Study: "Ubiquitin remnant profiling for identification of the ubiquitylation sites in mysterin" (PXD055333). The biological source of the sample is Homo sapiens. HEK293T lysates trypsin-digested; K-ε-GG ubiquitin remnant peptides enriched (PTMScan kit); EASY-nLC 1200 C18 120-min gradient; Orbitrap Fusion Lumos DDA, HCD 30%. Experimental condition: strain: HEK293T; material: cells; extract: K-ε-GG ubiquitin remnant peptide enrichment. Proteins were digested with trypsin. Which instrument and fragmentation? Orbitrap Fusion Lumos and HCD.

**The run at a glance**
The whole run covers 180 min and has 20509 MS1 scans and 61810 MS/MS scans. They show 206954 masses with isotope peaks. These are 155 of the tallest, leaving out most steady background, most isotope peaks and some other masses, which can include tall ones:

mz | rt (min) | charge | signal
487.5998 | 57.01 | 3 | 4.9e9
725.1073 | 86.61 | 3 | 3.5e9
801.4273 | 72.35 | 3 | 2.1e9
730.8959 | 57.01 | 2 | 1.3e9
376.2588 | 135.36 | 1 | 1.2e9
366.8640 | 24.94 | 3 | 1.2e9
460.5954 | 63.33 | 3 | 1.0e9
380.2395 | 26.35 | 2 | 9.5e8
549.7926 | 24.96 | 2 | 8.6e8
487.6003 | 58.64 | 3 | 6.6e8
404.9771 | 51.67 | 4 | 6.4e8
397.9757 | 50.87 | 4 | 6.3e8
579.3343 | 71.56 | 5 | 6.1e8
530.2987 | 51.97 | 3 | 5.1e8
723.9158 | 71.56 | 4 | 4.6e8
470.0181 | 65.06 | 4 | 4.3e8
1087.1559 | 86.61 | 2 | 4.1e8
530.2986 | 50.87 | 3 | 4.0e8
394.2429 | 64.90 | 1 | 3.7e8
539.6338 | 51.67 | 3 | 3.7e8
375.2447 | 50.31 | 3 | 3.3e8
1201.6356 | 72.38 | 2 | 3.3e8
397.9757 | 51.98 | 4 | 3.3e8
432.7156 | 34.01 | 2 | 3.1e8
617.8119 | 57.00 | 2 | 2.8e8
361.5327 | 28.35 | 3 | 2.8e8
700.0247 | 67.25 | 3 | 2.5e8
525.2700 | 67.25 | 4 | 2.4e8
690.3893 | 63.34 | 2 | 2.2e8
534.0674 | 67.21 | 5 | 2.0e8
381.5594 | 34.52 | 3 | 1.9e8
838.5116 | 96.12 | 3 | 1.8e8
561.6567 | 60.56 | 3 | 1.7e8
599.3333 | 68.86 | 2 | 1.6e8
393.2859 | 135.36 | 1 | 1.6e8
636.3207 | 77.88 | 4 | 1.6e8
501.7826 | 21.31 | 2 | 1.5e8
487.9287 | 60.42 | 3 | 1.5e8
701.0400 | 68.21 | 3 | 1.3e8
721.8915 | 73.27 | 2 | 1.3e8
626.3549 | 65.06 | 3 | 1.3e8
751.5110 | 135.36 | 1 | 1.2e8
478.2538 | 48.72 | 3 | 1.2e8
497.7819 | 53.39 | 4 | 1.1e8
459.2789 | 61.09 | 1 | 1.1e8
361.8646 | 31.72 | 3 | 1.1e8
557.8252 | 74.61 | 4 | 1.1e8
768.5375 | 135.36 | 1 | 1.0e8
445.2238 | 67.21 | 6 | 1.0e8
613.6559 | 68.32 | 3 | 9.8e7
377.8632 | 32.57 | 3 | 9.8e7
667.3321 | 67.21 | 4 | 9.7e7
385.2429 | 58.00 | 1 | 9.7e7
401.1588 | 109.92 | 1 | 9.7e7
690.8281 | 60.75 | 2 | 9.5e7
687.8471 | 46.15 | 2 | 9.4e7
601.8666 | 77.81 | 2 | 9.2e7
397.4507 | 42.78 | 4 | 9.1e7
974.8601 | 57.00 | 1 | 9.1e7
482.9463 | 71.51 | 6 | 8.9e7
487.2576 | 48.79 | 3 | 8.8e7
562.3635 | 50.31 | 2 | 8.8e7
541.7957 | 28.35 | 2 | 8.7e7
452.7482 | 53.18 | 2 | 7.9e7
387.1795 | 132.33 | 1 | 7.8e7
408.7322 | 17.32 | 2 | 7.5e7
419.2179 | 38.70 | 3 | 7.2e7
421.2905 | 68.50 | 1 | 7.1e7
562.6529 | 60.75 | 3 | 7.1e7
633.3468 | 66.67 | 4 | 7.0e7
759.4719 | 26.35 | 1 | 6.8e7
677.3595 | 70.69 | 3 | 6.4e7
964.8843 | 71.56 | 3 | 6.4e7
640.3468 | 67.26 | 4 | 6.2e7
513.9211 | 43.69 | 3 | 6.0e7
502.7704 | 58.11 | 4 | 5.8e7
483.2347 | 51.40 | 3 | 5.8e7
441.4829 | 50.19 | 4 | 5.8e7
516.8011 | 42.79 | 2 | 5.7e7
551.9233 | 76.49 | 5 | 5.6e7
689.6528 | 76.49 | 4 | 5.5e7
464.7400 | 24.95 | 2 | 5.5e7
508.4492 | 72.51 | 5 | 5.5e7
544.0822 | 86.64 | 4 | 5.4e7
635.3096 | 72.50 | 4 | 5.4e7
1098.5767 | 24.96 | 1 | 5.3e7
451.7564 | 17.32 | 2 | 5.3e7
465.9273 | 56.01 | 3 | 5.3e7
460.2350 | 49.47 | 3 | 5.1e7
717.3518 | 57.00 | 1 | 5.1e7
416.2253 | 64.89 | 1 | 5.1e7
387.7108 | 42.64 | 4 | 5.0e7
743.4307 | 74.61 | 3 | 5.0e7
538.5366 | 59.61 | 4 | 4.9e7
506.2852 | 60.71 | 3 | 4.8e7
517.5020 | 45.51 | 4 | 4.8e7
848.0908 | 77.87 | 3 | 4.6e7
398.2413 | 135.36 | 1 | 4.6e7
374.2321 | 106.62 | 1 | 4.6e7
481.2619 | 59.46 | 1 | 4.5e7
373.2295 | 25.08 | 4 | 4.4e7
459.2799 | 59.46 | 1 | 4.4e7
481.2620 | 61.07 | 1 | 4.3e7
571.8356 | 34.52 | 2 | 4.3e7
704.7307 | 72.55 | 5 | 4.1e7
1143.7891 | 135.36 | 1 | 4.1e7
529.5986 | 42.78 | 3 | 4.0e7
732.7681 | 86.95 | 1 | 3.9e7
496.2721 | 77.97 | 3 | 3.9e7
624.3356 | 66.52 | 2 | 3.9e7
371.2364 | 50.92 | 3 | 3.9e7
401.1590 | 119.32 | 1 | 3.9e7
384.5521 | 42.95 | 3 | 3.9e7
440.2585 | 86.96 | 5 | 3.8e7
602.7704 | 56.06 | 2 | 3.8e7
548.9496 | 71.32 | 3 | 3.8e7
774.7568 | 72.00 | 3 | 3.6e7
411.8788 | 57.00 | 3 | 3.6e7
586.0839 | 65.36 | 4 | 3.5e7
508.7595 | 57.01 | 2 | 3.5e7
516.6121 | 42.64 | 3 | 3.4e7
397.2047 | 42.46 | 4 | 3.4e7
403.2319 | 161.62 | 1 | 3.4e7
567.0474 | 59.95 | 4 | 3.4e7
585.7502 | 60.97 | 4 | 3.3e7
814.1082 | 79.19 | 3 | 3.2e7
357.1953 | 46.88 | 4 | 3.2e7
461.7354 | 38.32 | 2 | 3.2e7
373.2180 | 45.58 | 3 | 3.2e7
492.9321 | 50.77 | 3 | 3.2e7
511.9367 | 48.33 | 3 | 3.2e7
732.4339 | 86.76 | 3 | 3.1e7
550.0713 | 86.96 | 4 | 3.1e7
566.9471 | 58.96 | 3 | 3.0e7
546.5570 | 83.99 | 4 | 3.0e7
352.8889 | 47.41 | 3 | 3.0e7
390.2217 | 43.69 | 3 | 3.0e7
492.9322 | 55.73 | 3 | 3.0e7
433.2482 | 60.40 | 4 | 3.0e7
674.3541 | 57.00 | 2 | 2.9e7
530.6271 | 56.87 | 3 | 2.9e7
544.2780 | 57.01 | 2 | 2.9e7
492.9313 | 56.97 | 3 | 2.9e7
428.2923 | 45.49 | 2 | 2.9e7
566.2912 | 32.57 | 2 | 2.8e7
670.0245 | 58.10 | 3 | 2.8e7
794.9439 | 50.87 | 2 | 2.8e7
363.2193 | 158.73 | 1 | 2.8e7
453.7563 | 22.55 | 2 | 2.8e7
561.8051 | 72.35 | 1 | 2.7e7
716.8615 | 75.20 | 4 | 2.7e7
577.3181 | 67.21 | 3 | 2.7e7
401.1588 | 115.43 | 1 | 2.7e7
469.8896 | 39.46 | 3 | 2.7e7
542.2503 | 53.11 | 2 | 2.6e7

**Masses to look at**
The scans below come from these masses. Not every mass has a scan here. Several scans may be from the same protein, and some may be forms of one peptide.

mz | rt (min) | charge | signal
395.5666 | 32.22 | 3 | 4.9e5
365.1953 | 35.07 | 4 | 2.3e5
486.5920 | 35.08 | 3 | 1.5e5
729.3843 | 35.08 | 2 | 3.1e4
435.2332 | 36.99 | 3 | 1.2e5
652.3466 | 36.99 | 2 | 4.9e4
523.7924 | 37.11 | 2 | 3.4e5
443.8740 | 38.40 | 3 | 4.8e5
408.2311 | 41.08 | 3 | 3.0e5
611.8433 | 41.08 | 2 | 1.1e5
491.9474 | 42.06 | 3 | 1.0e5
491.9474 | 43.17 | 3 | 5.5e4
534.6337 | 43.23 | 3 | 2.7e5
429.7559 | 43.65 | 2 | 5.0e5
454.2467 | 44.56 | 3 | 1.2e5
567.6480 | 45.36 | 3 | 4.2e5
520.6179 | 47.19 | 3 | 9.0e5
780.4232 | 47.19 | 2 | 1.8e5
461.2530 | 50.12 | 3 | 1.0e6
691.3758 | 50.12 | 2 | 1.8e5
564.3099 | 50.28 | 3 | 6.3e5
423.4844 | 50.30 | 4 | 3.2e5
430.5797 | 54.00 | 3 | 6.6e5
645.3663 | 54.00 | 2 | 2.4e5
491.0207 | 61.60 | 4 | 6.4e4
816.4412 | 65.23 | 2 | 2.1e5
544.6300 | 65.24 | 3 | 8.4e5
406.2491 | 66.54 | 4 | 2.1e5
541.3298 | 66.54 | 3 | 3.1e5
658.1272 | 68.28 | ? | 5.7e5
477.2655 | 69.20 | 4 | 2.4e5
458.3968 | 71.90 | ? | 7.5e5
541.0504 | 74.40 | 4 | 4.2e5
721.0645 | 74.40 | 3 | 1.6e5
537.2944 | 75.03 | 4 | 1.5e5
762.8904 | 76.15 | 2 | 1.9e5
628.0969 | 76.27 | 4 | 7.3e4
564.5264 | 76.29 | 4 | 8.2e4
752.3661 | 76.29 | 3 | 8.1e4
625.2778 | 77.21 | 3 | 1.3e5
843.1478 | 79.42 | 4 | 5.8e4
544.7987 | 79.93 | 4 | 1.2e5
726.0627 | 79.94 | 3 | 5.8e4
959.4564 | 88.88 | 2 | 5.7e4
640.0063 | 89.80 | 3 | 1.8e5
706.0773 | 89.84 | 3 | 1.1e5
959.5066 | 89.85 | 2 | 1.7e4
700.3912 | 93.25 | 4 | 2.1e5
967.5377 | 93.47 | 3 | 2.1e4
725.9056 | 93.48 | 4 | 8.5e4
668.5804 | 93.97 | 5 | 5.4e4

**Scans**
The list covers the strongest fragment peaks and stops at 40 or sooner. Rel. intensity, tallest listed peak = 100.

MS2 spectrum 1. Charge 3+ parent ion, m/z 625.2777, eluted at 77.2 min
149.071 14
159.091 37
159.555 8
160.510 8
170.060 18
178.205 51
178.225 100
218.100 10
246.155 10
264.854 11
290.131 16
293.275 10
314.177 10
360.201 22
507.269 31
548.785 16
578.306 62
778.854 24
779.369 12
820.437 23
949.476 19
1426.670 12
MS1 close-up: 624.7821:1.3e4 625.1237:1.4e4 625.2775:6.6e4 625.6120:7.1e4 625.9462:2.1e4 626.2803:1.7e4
Fragment ions:
mz,ion
246.155,y(2)
360.201,y(3)
507.269,y(4)
578.306,y(5)
820.437,y(6)
949.476,y(7)
548.785,y(8)++
778.854,y(12)++
290.131,a(2)
159.091,imm. W
Rank 1: WMSEEDFEK(gg)AFNAR
Estimated confidence: confident
From: Phosphoenolpyruvate carboxykinase, cytosolic [GTP] (PCK1, P35558)

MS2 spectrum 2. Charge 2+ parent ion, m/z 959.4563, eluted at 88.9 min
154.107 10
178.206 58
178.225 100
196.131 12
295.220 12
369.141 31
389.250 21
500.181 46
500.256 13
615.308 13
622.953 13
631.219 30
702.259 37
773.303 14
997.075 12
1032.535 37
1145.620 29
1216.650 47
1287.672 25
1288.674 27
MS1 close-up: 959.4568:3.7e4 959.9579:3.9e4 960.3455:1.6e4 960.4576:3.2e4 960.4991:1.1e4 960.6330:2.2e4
Fragment ions:
mz,ion
389.250,y(2)
1032.535,y(8)
1145.620,y(9)
1216.650,y(10)
1287.672,y(11)
369.141,b(3)
500.181,b(4)
631.219,b(5)
702.259,b(6)
773.303,b(7)
615.308,y(4)-NH3
1288.674,y(11) iso1
Rank 1: (pyro)-QQEMMAALTDAIQDK(gg)K
Estimated confidence: fairly confident
From: Stalled ribosome sensor GCN1 (GCN1, Q92616)

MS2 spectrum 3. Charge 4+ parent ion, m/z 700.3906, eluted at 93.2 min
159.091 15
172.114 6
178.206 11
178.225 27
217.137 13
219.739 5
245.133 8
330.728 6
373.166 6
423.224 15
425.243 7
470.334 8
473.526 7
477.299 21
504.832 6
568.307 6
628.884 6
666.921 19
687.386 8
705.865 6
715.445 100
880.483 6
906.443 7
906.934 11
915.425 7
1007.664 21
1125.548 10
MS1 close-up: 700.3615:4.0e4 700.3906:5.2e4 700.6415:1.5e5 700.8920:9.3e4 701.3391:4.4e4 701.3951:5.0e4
Fragment ions:
mz,ion
470.334,y(4)
1007.664,y(9)
666.921,y(12)++
715.445,y(13)++
477.299,y(13)+++
245.133,b(2)
217.137,a(2)
373.166,WW internal
423.224,DPLP internal
568.307,K(gg)DPL internal
159.091,imm. W
Rank 1: MIWWANK(gg)DPLPPLDPQAIKPILK
Estimated confidence: tentative
From: Stalled ribosome sensor GCN1 (GCN1, Q92616), if the peptide is right

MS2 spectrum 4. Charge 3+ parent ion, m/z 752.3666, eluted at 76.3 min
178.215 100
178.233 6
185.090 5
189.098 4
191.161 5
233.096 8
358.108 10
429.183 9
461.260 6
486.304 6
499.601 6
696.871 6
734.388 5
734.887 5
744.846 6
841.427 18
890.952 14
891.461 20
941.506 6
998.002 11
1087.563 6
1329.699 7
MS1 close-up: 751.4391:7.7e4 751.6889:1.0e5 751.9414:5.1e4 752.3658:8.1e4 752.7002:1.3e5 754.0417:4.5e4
Fragment ions:
mz,ion
1087.563,y(9)
1329.699,y(10)
841.427,y(13)++
890.952,y(14)++
998.002,y(16)++
358.108,b(3)-H2O
233.096,a(2)
891.461,y(14)++ iso1
Rank 1: EMDVVSQHK(gg)SALLDFYMK
Estimated confidence: fairly confident
Alternative assignments: EMDVVSQHKSALLDFYMK(gg) - doubtful
From: Stalled ribosome sensor GCN1 (GCN1, Q92616)

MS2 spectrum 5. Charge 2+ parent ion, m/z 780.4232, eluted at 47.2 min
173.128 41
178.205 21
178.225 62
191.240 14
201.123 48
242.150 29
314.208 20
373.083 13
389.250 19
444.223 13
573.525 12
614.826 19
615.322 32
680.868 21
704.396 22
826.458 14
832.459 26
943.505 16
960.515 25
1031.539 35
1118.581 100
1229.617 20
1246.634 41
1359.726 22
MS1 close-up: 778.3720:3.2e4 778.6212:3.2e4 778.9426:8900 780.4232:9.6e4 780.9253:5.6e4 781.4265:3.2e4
Fragment ions:
mz,ion
389.250,y(2)
704.396,y(5)
832.459,y(6)
960.515,y(7)
1031.539,y(8)
1118.581,y(9)
1246.634,y(10)
1359.726,y(11)
201.123,b(2)
314.208,b(3)
1229.617,y(10)-NH3
614.826,y(10)-H2O++
173.128,a(2)
242.150,IQ internal
Rank 1: SIIQSAQQDSIK(gg)K
Estimated confidence: fairly confident
Alternative assignments: SIIQSAQQDSIKK(gg) - doubtful
From: Stalled ribosome sensor GCN1 (GCN1, Q92616)

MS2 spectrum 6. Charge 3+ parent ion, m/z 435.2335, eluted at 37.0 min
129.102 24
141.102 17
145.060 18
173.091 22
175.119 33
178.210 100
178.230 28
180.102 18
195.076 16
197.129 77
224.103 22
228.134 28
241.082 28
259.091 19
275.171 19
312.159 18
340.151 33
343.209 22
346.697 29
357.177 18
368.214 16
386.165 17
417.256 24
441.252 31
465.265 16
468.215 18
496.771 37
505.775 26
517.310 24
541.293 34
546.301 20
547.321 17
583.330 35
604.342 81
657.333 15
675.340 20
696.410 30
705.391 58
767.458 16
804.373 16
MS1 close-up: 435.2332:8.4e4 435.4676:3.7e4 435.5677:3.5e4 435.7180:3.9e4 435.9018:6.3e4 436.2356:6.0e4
Fragment ions:
mz,ion
275.171,y(2)
517.310,y(3)
604.342,y(4)
705.391,y(5)
259.091,b(2)
129.102,y(1)-H2O
241.082,b(2)-H2O
340.151,b(3)-H2O
468.215,b(4)-H2O
357.177,EVQ internal
Rank 1: EEVQLTSK(gg)QK
Estimated confidence: confident
From: Stalled ribosome sensor GCN1 (GCN1, Q92616)

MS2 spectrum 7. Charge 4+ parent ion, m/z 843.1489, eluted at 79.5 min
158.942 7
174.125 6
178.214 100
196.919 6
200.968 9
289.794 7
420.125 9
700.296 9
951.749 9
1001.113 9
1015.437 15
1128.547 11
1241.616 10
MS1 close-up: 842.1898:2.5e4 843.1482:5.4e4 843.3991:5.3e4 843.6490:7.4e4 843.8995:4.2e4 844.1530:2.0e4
Fragment ions:
mz,ion
700.296,y(6)
1015.437,y(9)
1128.547,y(10)
1241.616,y(11)
Rank 1: EK(gg)LGTPDEQLEMANC(cam)QAVILSVEDDTGHR
Estimated confidence: tentative
From: Stalled ribosome sensor GCN1 (GCN1, Q92616), if the peptide is right

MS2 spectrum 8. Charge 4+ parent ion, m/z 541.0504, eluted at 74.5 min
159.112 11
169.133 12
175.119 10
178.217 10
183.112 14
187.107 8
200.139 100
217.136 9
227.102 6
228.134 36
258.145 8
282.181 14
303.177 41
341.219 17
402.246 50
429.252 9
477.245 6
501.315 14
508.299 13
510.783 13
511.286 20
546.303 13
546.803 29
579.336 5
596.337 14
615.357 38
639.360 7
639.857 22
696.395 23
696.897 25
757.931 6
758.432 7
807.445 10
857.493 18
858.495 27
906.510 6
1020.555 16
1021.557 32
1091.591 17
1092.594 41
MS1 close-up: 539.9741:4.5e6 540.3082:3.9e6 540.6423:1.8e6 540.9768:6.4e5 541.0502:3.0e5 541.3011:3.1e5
Fragment ions:
mz,ion
175.119,y(1)
508.299,y(4)
579.336,y(5)
807.445,y(7)
906.510,y(8)
217.136,a(2)
Rank 1: LMPEIVATASK(gg)VDIAPHVR
Estimated confidence: fairly confident
From: Stalled ribosome sensor GCN1 (GCN1, Q92616)

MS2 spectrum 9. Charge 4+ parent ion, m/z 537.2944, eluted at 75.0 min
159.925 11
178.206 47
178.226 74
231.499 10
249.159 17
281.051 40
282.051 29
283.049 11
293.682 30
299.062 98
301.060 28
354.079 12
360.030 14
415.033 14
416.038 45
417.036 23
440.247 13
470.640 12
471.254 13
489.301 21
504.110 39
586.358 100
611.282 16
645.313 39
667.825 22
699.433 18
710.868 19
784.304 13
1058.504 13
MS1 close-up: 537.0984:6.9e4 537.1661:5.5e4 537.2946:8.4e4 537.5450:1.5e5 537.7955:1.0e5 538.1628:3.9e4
Fragment ions:
mz,ion
489.301,y(4)
586.358,y(5)
293.682,y(5)++
699.433,y(6)
611.282,b(9)++
667.825,b(10)++
249.159,a(2)
471.254,K(gg)DL internal
Rank 1: YLSHSEFK(gg)DLILPTIQK
Estimated confidence: fairly confident
From: Stalled ribosome sensor GCN1 (GCN1, Q92616)

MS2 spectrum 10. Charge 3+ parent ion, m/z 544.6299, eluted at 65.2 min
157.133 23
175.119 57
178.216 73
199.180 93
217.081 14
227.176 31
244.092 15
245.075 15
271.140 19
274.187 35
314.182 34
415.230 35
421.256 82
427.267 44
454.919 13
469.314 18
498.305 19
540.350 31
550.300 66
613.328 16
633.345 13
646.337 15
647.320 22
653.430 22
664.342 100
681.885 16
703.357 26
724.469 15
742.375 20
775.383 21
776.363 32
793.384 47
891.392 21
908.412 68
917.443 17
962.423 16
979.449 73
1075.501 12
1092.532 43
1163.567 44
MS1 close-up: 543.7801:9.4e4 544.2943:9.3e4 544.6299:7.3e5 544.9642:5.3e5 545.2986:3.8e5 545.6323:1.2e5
Fragment ions:
mz,ion
175.119,y(1)
274.187,y(2)
421.256,y(3)
550.300,y(4)
664.342,y(5)
793.384,y(6)
908.412,y(7)
979.449,y(8)
1092.532,y(9)
1163.567,y(10)
703.357,y(11)++
227.176,b(2)
469.314,b(3)
540.350,b(4)
653.430,b(5)
724.469,b(6)
646.337,y(5)-H2O
647.320,y(5)-NH3
776.363,y(6)-NH3
891.392,y(7)-NH3
962.423,y(8)-NH3
1075.501,y(9)-NH3
199.180,a(2)
217.081,DE-CO internal
244.092,EN internal
245.075,DE internal
314.182,K(gg)A internal
427.267,LK(gg)A internal
498.305,K(gg)ALA internal
Rank 1: ILK(gg)ALADENEFVR
Estimated confidence: confident
From: Stalled ribosome sensor GCN1 (GCN1, Q92616)

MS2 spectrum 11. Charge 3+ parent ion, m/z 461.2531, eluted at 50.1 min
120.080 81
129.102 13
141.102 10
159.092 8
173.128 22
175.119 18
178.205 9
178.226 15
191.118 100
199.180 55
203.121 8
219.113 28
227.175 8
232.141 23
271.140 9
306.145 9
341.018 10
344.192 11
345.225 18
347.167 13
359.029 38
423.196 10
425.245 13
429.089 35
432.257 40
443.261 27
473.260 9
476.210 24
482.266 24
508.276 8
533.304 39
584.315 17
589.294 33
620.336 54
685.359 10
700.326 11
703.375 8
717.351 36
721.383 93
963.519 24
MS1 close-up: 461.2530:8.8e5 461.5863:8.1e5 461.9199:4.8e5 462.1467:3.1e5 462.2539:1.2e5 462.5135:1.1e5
Fragment ions:
mz,ion
175.119,y(1)
345.225,y(3)
432.257,y(4)
533.304,y(5)
620.336,y(6)
721.383,y(7)
963.519,y(8)
482.266,y(8)++
219.113,b(2)
306.145,b(3)
703.375,y(7)-H2O
473.260,y(8)-H2O++
191.118,a(2)
344.192,K(gg)T internal
443.261,SLK(gg) internal
120.080,imm. F
Rank 1: AFSLK(gg)TSTSAVR
Estimated confidence: confident
From: Stalled ribosome sensor GCN1 (GCN1, Q92616)

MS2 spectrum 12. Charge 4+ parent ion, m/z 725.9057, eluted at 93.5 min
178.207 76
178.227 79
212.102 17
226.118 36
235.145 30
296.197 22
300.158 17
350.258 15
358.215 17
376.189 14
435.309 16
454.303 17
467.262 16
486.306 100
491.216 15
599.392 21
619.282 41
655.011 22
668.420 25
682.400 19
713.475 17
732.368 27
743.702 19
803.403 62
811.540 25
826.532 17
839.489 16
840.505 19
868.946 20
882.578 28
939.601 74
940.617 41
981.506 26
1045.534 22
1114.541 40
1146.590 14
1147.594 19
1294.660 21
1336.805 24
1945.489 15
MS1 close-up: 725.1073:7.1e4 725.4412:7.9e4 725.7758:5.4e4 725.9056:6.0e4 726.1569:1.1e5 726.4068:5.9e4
Fragment ions:
mz,ion
376.189,y(3)
491.216,y(4)
619.282,y(5)
732.368,y(6)
803.403,y(7)
1045.534,y(8)
1146.590,y(9)
868.946,y(14)++
981.506,y(16)++
454.303,b(5)
826.532,b(8)
939.601,b(9)
358.215,PFL internal
467.262,PQLQ internal
486.306,LKPF internal
1147.594,y(9) iso1
Rank 1: VGIALKPFLPQLQTTFTK(gg)ALQDSNR
Estimated confidence: fairly confident
From: Stalled ribosome sensor GCN1 (GCN1, Q92616)

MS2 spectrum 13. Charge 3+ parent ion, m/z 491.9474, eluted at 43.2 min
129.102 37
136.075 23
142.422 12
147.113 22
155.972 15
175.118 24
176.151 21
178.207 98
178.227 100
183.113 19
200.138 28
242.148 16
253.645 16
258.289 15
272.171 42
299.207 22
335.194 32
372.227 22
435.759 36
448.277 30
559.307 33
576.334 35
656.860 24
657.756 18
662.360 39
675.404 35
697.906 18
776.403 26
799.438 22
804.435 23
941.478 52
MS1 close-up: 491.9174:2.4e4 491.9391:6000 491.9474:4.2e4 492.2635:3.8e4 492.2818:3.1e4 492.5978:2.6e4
Fragment ions:
mz,ion
147.113,y(1)
335.194,y(3)
448.277,y(4)
576.334,y(5)
675.404,y(6)
804.435,y(7)
299.207,b(3)
799.438,b(6)
129.102,y(1)-H2O
559.307,y(5)-NH3
Rank 1: KGIK(gg)EEVQLTSK
Estimated confidence: fairly confident
Alternative assignments: K(gg)GIKEEVQLTSK - doubtful
From: Stalled ribosome sensor GCN1 (GCN1, Q92616)

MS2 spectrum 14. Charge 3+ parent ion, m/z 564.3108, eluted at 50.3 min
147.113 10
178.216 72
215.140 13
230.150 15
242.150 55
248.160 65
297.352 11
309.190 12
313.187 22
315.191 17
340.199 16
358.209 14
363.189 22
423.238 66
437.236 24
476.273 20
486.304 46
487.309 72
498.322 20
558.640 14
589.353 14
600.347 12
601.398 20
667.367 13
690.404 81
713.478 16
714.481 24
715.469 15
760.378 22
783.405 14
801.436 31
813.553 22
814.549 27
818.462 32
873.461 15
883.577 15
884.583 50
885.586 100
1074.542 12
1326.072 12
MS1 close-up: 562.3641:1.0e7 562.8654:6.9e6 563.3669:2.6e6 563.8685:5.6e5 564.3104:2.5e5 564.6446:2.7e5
Fragment ions:
mz,ion
147.113,y(1)
248.160,y(2)
363.189,y(3)
476.273,y(4)
589.353,y(5)
690.404,y(6)
818.462,y(7)
667.367,y(10)++
230.150,b(2)
358.209,b(3)
600.347,b(4)
760.378,b(5)
873.461,b(6)
437.236,b(6)++
801.436,y(7)-NH3
1074.542,y(9)-NH3
340.199,b(3)-H2O
558.640,prec-NH3+++
Rank 1: KTQK(gg)C(cam)LQTLLDTK
Estimated confidence: confident
From: Stalled ribosome sensor GCN1 (GCN1, Q92616)

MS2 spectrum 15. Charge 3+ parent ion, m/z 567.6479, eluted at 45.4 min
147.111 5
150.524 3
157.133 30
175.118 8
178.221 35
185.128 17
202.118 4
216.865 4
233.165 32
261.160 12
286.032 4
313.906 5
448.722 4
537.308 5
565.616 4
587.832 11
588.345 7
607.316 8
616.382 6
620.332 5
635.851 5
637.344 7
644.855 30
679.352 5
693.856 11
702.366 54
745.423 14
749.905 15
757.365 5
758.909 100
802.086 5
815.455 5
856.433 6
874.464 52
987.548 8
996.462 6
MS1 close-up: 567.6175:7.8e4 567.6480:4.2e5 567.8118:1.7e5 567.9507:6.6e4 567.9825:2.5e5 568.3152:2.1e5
Fragment ions:
mz,ion
175.118,y(1)
588.345,y(5)
537.308,y(8)++
587.832,y(9)++
644.855,y(10)++
702.366,y(11)++
758.909,y(12)++
815.455,y(13)++
185.128,b(2)
635.851,y(10)-H2O++
693.856,y(11)-NH3++
749.905,y(12)-H2O++
157.133,a(2)
Rank 1: ALLDNTK(gg)DKNTVVR
Estimated confidence: tentative
Alternative assignments: ALLDNTKDK(gg)NTVVR - tentative
From: Stalled ribosome sensor GCN1 (GCN1, Q92616)

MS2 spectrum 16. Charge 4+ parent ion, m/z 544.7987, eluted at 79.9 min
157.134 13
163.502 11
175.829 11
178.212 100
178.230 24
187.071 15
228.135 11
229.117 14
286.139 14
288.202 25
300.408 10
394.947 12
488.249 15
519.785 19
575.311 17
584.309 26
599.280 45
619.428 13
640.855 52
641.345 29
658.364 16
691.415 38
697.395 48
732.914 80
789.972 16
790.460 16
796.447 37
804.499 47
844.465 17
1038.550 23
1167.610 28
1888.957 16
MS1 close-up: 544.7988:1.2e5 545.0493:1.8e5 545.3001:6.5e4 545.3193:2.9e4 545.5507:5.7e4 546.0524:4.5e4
Fragment ions:
mz,ion
288.202,y(2)
796.447,y(5)
1038.550,y(7)
519.785,y(7)++
1167.610,y(8)
584.309,y(8)++
640.855,y(9)++
697.395,y(10)++
732.914,y(11)++
229.117,b(2)
599.280,b(6)
1888.957,b(16)
575.311,y(8)-H2O++
844.465,y(13)-H2O++
187.071,DA internal
Rank 1: LDAGNQLALIEELHK(gg)EIR
Estimated confidence: confident
From: Stalled ribosome sensor GCN1 (GCN1, Q92616)

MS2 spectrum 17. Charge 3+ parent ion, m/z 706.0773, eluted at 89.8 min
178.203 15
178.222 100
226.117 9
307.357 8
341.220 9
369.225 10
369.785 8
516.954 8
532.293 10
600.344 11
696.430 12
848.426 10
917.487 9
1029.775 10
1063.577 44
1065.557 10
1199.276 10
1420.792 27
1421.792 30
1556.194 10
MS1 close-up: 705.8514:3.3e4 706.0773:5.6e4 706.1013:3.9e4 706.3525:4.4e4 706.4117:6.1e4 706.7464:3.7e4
Fragment ions:
mz,ion
1063.577,y(9)
532.293,y(9)++
1420.792,y(12)
341.220,b(4)
696.430,b(6)
1421.792,y(12) iso1
Rank 1: VGIALK(gg)PFLPQLQTTFTK
Estimated confidence: tentative
From: Stalled ribosome sensor GCN1 (GCN1, Q92616), if the peptide is right

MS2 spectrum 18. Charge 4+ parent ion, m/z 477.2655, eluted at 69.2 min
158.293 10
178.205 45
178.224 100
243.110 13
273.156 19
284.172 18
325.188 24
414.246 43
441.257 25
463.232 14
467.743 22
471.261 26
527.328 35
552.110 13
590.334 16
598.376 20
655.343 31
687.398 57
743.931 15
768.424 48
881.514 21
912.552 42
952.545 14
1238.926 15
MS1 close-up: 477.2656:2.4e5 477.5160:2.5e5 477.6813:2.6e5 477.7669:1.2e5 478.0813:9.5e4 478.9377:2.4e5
Fragment ions:
mz,ion
284.172,y(2)
655.343,y(5)
768.424,y(6)
881.514,y(7)
441.257,y(7)++
952.545,y(8)
471.261,b(3)
243.110,AGN internal
Rank 1: K(gg)LDAGNQLALIEELHK
Estimated confidence: fairly confident
From: Stalled ribosome sensor GCN1 (GCN1, Q92616)

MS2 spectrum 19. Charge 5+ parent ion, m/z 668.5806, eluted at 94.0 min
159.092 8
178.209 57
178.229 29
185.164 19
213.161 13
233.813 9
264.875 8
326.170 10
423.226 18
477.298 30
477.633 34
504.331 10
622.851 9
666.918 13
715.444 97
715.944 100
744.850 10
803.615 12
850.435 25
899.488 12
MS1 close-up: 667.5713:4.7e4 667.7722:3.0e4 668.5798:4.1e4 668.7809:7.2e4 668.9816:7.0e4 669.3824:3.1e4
Fragment ions:
mz,ion
504.331,y(9)++
666.918,y(12)++
715.444,y(13)++
477.298,y(13)+++
213.161,b(2)
899.488,b(7)
850.435,b(13)++
185.164,a(2)
326.170,DPL internal
423.226,DPLP internal
159.092,imm. W
477.633,y(13)+++ iso1
715.944,y(13)++ iso1
Rank 1: LVAEK(gg)MIWWANKDPLPPLDPQAIKPILK
Estimated confidence: tentative
Alternative assignments: LVAEKMIWWANK(gg)DPLPPLDPQAIKPILK - doubtful
From: Stalled ribosome sensor GCN1 (GCN1, Q92616), if the peptide is right

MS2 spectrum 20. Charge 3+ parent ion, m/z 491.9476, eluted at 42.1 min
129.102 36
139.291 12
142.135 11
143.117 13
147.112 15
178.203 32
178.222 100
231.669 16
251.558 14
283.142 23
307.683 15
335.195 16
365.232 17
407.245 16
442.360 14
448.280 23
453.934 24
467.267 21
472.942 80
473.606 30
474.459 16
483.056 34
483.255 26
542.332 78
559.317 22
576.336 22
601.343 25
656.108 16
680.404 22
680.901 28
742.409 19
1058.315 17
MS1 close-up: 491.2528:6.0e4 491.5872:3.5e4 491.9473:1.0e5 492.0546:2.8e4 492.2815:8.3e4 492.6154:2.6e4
The same precursor as scan 13. A modification may sit on another residue here, which would move the fragments between the two sites. The peaks in common include scan 13's y(1), y(3), y(4) and y(5).
Fragment ions:
mz,ion
147.112,y(1)
335.195,y(3)
448.280,y(4)
576.336,y(5)
129.102,y(1)-H2O
559.317,y(5)-NH3
283.142,b(2)-NH3
Rank 1: K(gg)GIKEEVQLTSK
Estimated confidence: tentative
Alternative assignments: KGIK(gg)EEVQLTSK - tentative
From: Stalled ribosome sensor GCN1 (GCN1, Q92616)

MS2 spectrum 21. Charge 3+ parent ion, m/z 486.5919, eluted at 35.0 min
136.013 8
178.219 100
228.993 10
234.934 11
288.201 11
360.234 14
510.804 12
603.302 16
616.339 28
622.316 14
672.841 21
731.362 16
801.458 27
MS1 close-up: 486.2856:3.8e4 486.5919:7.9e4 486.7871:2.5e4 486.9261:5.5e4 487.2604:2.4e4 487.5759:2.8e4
Fragment ions:
mz,ion
603.302,y(4)
731.362,y(5)
622.316,y(9)++
672.841,y(10)++
Rank 1: LTGNK(gg)VQQYHR
Estimated confidence: fairly confident
From: Stalled ribosome sensor GCN1 (GCN1, Q92616)

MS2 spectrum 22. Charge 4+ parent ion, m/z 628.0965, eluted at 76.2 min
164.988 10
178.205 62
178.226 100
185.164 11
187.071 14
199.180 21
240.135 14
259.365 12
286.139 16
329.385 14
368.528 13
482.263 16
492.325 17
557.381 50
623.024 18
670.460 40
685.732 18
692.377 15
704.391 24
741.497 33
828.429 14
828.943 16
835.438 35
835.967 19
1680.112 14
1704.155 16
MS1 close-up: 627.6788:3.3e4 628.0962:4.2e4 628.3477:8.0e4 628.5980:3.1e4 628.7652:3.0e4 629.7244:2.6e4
Fragment ions:
mz,ion
557.381,y(5)
670.460,y(6)
741.497,y(7)
492.325,y(8)++
704.391,y(19)+++
187.071,b(2)
286.139,b(3)
482.263,b(5)-H2O
Rank 1: EGVLTGSPEQKEEAAK(gg)ALGLVIR
Estimated confidence: leaning
Alternative assignments: EGVLTGSPEQK(gg)EEAAKALGLVIR - doubtful
From: Stalled ribosome sensor GCN1 (GCN1, Q92616)

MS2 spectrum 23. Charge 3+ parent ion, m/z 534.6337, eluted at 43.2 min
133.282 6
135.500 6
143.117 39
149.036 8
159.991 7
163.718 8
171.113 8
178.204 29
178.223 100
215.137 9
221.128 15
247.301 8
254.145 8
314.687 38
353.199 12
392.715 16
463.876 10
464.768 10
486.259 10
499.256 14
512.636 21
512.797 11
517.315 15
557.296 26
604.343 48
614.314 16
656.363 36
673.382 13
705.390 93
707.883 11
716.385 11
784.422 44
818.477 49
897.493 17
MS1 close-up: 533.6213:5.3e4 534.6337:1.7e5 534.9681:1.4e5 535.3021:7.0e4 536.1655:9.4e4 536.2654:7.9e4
Relative to scan 6, this peptide measures about 298.20 Da heavier. Recurring here: scan 6's y(3), y(4) and y(5). Shifted by that mass: that scan's b(2) to 557.296 (b(5) here).
Fragment ions:
mz,ion
517.315,y(3)
604.343,y(4)
705.390,y(5)
353.199,y(5)++
818.477,y(6)
171.113,b(2)
557.296,b(5)
656.363,b(6)
784.422,b(7)
392.715,b(7)++
464.768,y(7)-H2O++
707.883,y(11)-NH3++
143.117,a(2)
486.259,KEEV internal
Rank 1: GIKEEVQLTSK(gg)QK
Estimated confidence: leaning
Alternative assignments: GIKEEVQLTSKQK(gg) - doubtful
From: Stalled ribosome sensor GCN1 (GCN1, Q92616)

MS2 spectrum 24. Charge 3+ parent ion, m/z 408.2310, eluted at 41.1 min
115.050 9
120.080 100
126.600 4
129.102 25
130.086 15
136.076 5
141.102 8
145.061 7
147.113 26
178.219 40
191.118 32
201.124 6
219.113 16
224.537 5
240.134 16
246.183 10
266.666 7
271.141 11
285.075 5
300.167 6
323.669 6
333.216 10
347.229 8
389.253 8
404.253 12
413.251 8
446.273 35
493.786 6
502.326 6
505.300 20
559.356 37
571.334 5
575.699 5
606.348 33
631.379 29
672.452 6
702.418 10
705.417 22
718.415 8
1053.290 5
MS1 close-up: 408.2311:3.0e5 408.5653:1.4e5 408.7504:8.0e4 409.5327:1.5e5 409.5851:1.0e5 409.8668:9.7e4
Fragment ions:
mz,ion
147.113,y(1)
246.183,y(2)
333.216,y(3)
404.253,y(4)
505.300,y(5)
606.348,y(6)
705.417,y(7)
219.113,b(2)
129.102,y(1)-H2O
130.086,y(1)-NH3
493.786,y(9)-H2O++
300.167,b(5)-H2O++
191.118,a(2)
201.124,VT internal
120.080,imm. F
Rank 1: FAGK(gg)VTTASVK
Estimated confidence: confident
From: Stalled ribosome sensor GCN1 (GCN1, Q92616)

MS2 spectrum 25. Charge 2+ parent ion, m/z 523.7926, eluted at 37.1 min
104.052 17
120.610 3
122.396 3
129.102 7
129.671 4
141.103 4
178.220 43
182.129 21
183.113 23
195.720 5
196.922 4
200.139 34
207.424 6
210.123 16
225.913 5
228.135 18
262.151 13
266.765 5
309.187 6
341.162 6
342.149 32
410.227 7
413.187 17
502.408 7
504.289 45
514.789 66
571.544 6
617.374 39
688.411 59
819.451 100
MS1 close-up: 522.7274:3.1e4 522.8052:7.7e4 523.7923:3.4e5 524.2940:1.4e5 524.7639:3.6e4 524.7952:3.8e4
Fragment ions:
mz,ion
262.151,y(2)
504.289,y(3)
617.374,y(4)
309.187,y(4)++
688.411,y(5)
819.451,y(6)
410.227,y(6)++
228.135,b(2)
210.123,b(2)-H2O
341.162,b(3)-H2O
342.149,b(3)-NH3
413.187,b(4)-NH3
200.139,a(2)
514.789,prec-H2O++
104.052,imm. M
Rank 1: QVMAIK(gg)SR
Estimated confidence: confident
From: Stalled ribosome sensor GCN1 (GCN1, Q92616)

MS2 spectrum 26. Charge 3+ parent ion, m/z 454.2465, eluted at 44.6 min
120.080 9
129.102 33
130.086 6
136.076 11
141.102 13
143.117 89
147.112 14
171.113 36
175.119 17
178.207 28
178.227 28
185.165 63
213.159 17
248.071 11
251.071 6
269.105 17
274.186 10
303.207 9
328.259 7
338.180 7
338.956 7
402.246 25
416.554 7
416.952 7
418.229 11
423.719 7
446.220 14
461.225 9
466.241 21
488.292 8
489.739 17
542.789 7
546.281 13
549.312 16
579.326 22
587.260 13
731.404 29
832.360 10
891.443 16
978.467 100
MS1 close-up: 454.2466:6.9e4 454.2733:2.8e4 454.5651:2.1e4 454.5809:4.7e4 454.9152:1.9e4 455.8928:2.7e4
Fragment ions: no assignments
Rank 1: no peptide assigned

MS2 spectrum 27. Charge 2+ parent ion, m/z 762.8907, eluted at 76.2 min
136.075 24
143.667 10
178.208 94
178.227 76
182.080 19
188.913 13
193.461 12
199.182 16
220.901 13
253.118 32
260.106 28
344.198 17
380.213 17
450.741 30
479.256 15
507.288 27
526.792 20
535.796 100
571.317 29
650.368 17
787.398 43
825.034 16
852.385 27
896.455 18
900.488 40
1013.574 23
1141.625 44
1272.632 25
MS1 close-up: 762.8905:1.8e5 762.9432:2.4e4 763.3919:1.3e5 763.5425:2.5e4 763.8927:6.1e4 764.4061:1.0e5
Fragment ions:
mz,ion
182.080,y(1)
253.118,y(2)
344.198,b(2)
787.398,b(7)
900.488,b(8)
450.741,b(8)++
1013.574,b(9)
507.288,b(9)++
535.796,b(10)++
1141.625,b(11)
571.317,b(11)++
526.792,b(10)-H2O++
260.106,GAM internal
136.075,imm. Y
Rank 1: TK(gg)AGSVELLGAMAY
Estimated confidence: confident
From: Stalled ribosome sensor GCN1 (GCN1, Q92616)

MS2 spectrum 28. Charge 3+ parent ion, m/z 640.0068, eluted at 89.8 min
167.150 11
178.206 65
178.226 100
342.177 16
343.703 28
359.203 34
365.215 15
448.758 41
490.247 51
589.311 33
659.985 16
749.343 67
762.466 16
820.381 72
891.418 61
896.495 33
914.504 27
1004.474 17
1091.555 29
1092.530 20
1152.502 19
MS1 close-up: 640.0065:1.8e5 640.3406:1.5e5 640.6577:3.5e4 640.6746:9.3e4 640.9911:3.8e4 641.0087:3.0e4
Fragment ions:
mz,ion
359.203,y(3)
490.247,y(4)
589.311,y(5)
749.343,y(6)
820.381,y(7)
891.418,y(8)
914.504,b(7)
342.177,y(3)-NH3
896.495,b(7)-H2O
448.758,b(7)-H2O++
Rank 1: IK(gg)NPFLSLAAC(cam)VMPSR
Estimated confidence: confident
From: Stalled ribosome sensor GCN1 (GCN1, Q92616)

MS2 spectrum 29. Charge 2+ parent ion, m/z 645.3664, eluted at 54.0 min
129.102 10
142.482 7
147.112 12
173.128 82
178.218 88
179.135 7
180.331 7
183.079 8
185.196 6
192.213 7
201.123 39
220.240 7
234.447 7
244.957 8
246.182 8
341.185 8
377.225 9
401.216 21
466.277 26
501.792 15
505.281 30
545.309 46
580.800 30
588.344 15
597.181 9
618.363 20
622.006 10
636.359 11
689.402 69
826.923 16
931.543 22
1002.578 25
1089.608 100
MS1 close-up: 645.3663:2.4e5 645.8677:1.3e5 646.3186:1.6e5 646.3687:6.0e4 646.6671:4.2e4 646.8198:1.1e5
Fragment ions:
mz,ion
147.112,y(1)
246.182,y(2)
377.225,y(3)
505.281,y(5)
618.363,y(6)
689.402,y(7)
931.543,y(8)
466.277,y(8)++
1002.578,y(9)
501.792,y(9)++
1089.608,y(10)
545.309,y(10)++
201.123,b(2)
129.102,y(1)-H2O
341.185,b(4)-H2O
173.128,a(2)
636.359,prec-H2O++
401.216,SAK(gg) internal
Rank 1: TVSAK(gg)ALGAMVK
Estimated confidence: confident
From: Stalled ribosome sensor GCN1 (GCN1, Q92616)

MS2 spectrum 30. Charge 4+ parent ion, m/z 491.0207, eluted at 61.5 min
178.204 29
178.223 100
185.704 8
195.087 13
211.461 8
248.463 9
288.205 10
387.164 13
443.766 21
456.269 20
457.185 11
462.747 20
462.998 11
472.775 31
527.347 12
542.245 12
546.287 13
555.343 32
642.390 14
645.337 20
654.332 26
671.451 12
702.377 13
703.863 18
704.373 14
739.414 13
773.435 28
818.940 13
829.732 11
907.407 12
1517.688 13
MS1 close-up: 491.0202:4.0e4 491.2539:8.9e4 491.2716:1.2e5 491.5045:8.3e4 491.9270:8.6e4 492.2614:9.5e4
Fragment ions:
mz,ion
288.205,y(2)
546.287,y(4)
654.332,y(9)++
703.863,y(10)++
456.269,b(3)
555.343,b(4)
645.337,y(9)-H2O++
527.347,a(4)
Rank 1: RLWVVK(gg)FDKEEEIR
Estimated confidence: tentative
Alternative assignments: RLWVVKFDK(gg)EEEIR - doubtful
From: Stalled ribosome sensor GCN1 (GCN1, Q92616)

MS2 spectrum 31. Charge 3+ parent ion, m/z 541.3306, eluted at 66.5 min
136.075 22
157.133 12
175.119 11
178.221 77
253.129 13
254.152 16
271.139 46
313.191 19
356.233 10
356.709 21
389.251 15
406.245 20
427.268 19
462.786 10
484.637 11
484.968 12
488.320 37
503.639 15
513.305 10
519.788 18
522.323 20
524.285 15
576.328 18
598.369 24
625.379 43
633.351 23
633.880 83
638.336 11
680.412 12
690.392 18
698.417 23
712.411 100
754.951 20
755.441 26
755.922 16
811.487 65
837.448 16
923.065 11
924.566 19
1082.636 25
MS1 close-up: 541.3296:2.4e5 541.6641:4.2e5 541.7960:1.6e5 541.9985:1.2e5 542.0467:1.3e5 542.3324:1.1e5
Fragment ions:
mz,ion
175.119,y(1)
389.251,y(3)
488.320,y(4)
625.379,y(5)
313.191,y(5)++
712.411,y(6)
356.709,y(6)++
811.487,y(7)
406.245,y(7)++
924.566,y(8)
462.786,y(8)++
513.305,y(9)++
1082.636,y(10)
598.369,y(11)++
633.880,y(12)++
754.951,y(13)++
503.639,y(13)+++
356.233,b(2)
427.268,b(3)
698.417,b(6)
680.412,b(6)-H2O
Rank 1: LK(gg)ALGTLVSHVTLR
Estimated confidence: confident
From: Stalled ribosome sensor GCN1 (GCN1, Q92616)

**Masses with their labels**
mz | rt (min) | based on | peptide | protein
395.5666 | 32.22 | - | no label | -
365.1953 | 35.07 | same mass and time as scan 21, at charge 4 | LTGNK(gg)VQQYHR | GCN1
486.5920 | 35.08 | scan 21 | LTGNK(gg)VQQYHR | GCN1
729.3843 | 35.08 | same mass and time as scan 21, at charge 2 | LTGNK(gg)VQQYHR | GCN1
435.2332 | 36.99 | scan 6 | EEVQLTSK(gg)QK | GCN1
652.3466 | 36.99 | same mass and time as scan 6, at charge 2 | EEVQLTSK(gg)QK | GCN1
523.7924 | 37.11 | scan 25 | QVMAIK(gg)SR | GCN1
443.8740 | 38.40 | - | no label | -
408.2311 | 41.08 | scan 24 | FAGK(gg)VTTASVK | GCN1
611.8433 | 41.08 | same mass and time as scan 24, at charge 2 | FAGK(gg)VTTASVK | GCN1
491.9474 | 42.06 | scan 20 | K(gg)GIKEEVQLTSK (site uncertain) | GCN1
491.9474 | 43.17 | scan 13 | KGIK(gg)EEVQLTSK (site uncertain) | GCN1
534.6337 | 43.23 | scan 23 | GIKEEVQLTSK(gg)QK (site uncertain) | GCN1
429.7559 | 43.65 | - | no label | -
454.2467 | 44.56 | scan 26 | no label | -
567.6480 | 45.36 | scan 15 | ALLDNTK(gg)DKNTVVR (site uncertain) | GCN1
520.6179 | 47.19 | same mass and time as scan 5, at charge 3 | SIIQSAQQDSIK(gg)K (site uncertain) | GCN1
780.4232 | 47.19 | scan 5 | SIIQSAQQDSIK(gg)K (site uncertain) | GCN1
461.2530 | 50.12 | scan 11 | AFSLK(gg)TSTSAVR | GCN1
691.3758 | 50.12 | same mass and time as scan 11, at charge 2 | AFSLK(gg)TSTSAVR | GCN1
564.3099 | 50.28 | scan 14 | KTQK(gg)C(cam)LQTLLDTK | GCN1
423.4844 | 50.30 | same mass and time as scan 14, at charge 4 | KTQK(gg)C(cam)LQTLLDTK | GCN1
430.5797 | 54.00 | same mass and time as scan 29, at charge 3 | TVSAK(gg)ALGAMVK | GCN1
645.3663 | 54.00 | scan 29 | TVSAK(gg)ALGAMVK | GCN1
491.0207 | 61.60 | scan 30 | RLWVVK(gg)FDKEEEIR (site uncertain) | GCN1
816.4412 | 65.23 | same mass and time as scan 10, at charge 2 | ILK(gg)ALADENEFVR | GCN1
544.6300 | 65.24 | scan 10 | ILK(gg)ALADENEFVR | GCN1
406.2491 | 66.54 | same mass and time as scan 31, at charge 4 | LK(gg)ALGTLVSHVTLR | GCN1
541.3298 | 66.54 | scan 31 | LK(gg)ALGTLVSHVTLR | GCN1
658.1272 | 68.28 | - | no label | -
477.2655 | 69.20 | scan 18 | K(gg)LDAGNQLALIEELHK | GCN1
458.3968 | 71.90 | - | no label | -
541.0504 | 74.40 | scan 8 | LMPEIVATASK(gg)VDIAPHVR | GCN1
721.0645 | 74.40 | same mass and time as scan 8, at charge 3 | LMPEIVATASK(gg)VDIAPHVR | GCN1
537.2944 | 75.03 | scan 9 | YLSHSEFK(gg)DLILPTIQK | GCN1
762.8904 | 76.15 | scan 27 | TK(gg)AGSVELLGAMAY | GCN1
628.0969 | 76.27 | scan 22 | EGVLTGSPEQKEEAAK(gg)ALGLVIR (site uncertain) | GCN1
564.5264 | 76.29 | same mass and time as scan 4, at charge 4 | EMDVVSQHK(gg)SALLDFYMK (site uncertain) | GCN1
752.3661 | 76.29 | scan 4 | EMDVVSQHK(gg)SALLDFYMK (site uncertain) | GCN1
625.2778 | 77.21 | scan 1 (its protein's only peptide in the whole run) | WMSEEDFEK(gg)AFNAR | PCK1 (rests on one peptide)
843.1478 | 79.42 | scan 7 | EK(gg)LGTPDEQLEMANC(cam)QAVILSVEDDTGHR (uncertain) | GCN1, if the peptide is right
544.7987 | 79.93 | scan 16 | LDAGNQLALIEELHK(gg)EIR | GCN1
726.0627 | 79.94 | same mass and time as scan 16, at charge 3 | LDAGNQLALIEELHK(gg)EIR | GCN1
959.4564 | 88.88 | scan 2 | (pyro)-QQEMMAALTDAIQDK(gg)K | GCN1
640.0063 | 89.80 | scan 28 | IK(gg)NPFLSLAAC(cam)VMPSR | GCN1
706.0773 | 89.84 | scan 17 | VGIALK(gg)PFLPQLQTTFTK (uncertain) | GCN1, if the peptide is right
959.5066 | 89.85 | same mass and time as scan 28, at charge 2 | IK(gg)NPFLSLAAC(cam)VMPSR | GCN1
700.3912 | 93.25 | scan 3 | MIWWANK(gg)DPLPPLDPQAIKPILK (uncertain) | GCN1, if the peptide is right
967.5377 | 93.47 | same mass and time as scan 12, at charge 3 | VGIALKPFLPQLQTTFTK(gg)ALQDSNR | GCN1
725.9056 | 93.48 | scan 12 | VGIALKPFLPQLQTTFTK(gg)ALQDSNR | GCN1
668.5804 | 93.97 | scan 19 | LVAEK(gg)MIWWANKDPLPPLDPQAIKPILK (only a guess) | GCN1, if the peptide is right

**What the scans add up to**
- Scans 2, 4, 5, 6, 8, 9, 10, 11, 12, 13, 14, 15, 16, 18, 20, 21, 22, 23, 24, 25, 27, 28, 29, 30 and 31: 24 peptides of Stalled ribosome sensor GCN1 (GCN1, Q92616). These scans cover residues 14-24, 212-229, 252-268, 432-443, 557-567, 777-789, 818-831, 897-926, 1129-1142, 1415-1430, 1513-1526, 1591-1603, 1675-1686, 1735-1753, 1782-1794, 2067-2074, 2222-2240, 2270-2292, 2337-2361 and 2596-2609 of its 2671 residues. Scans 3, 7, 17 and 19 may belong here too.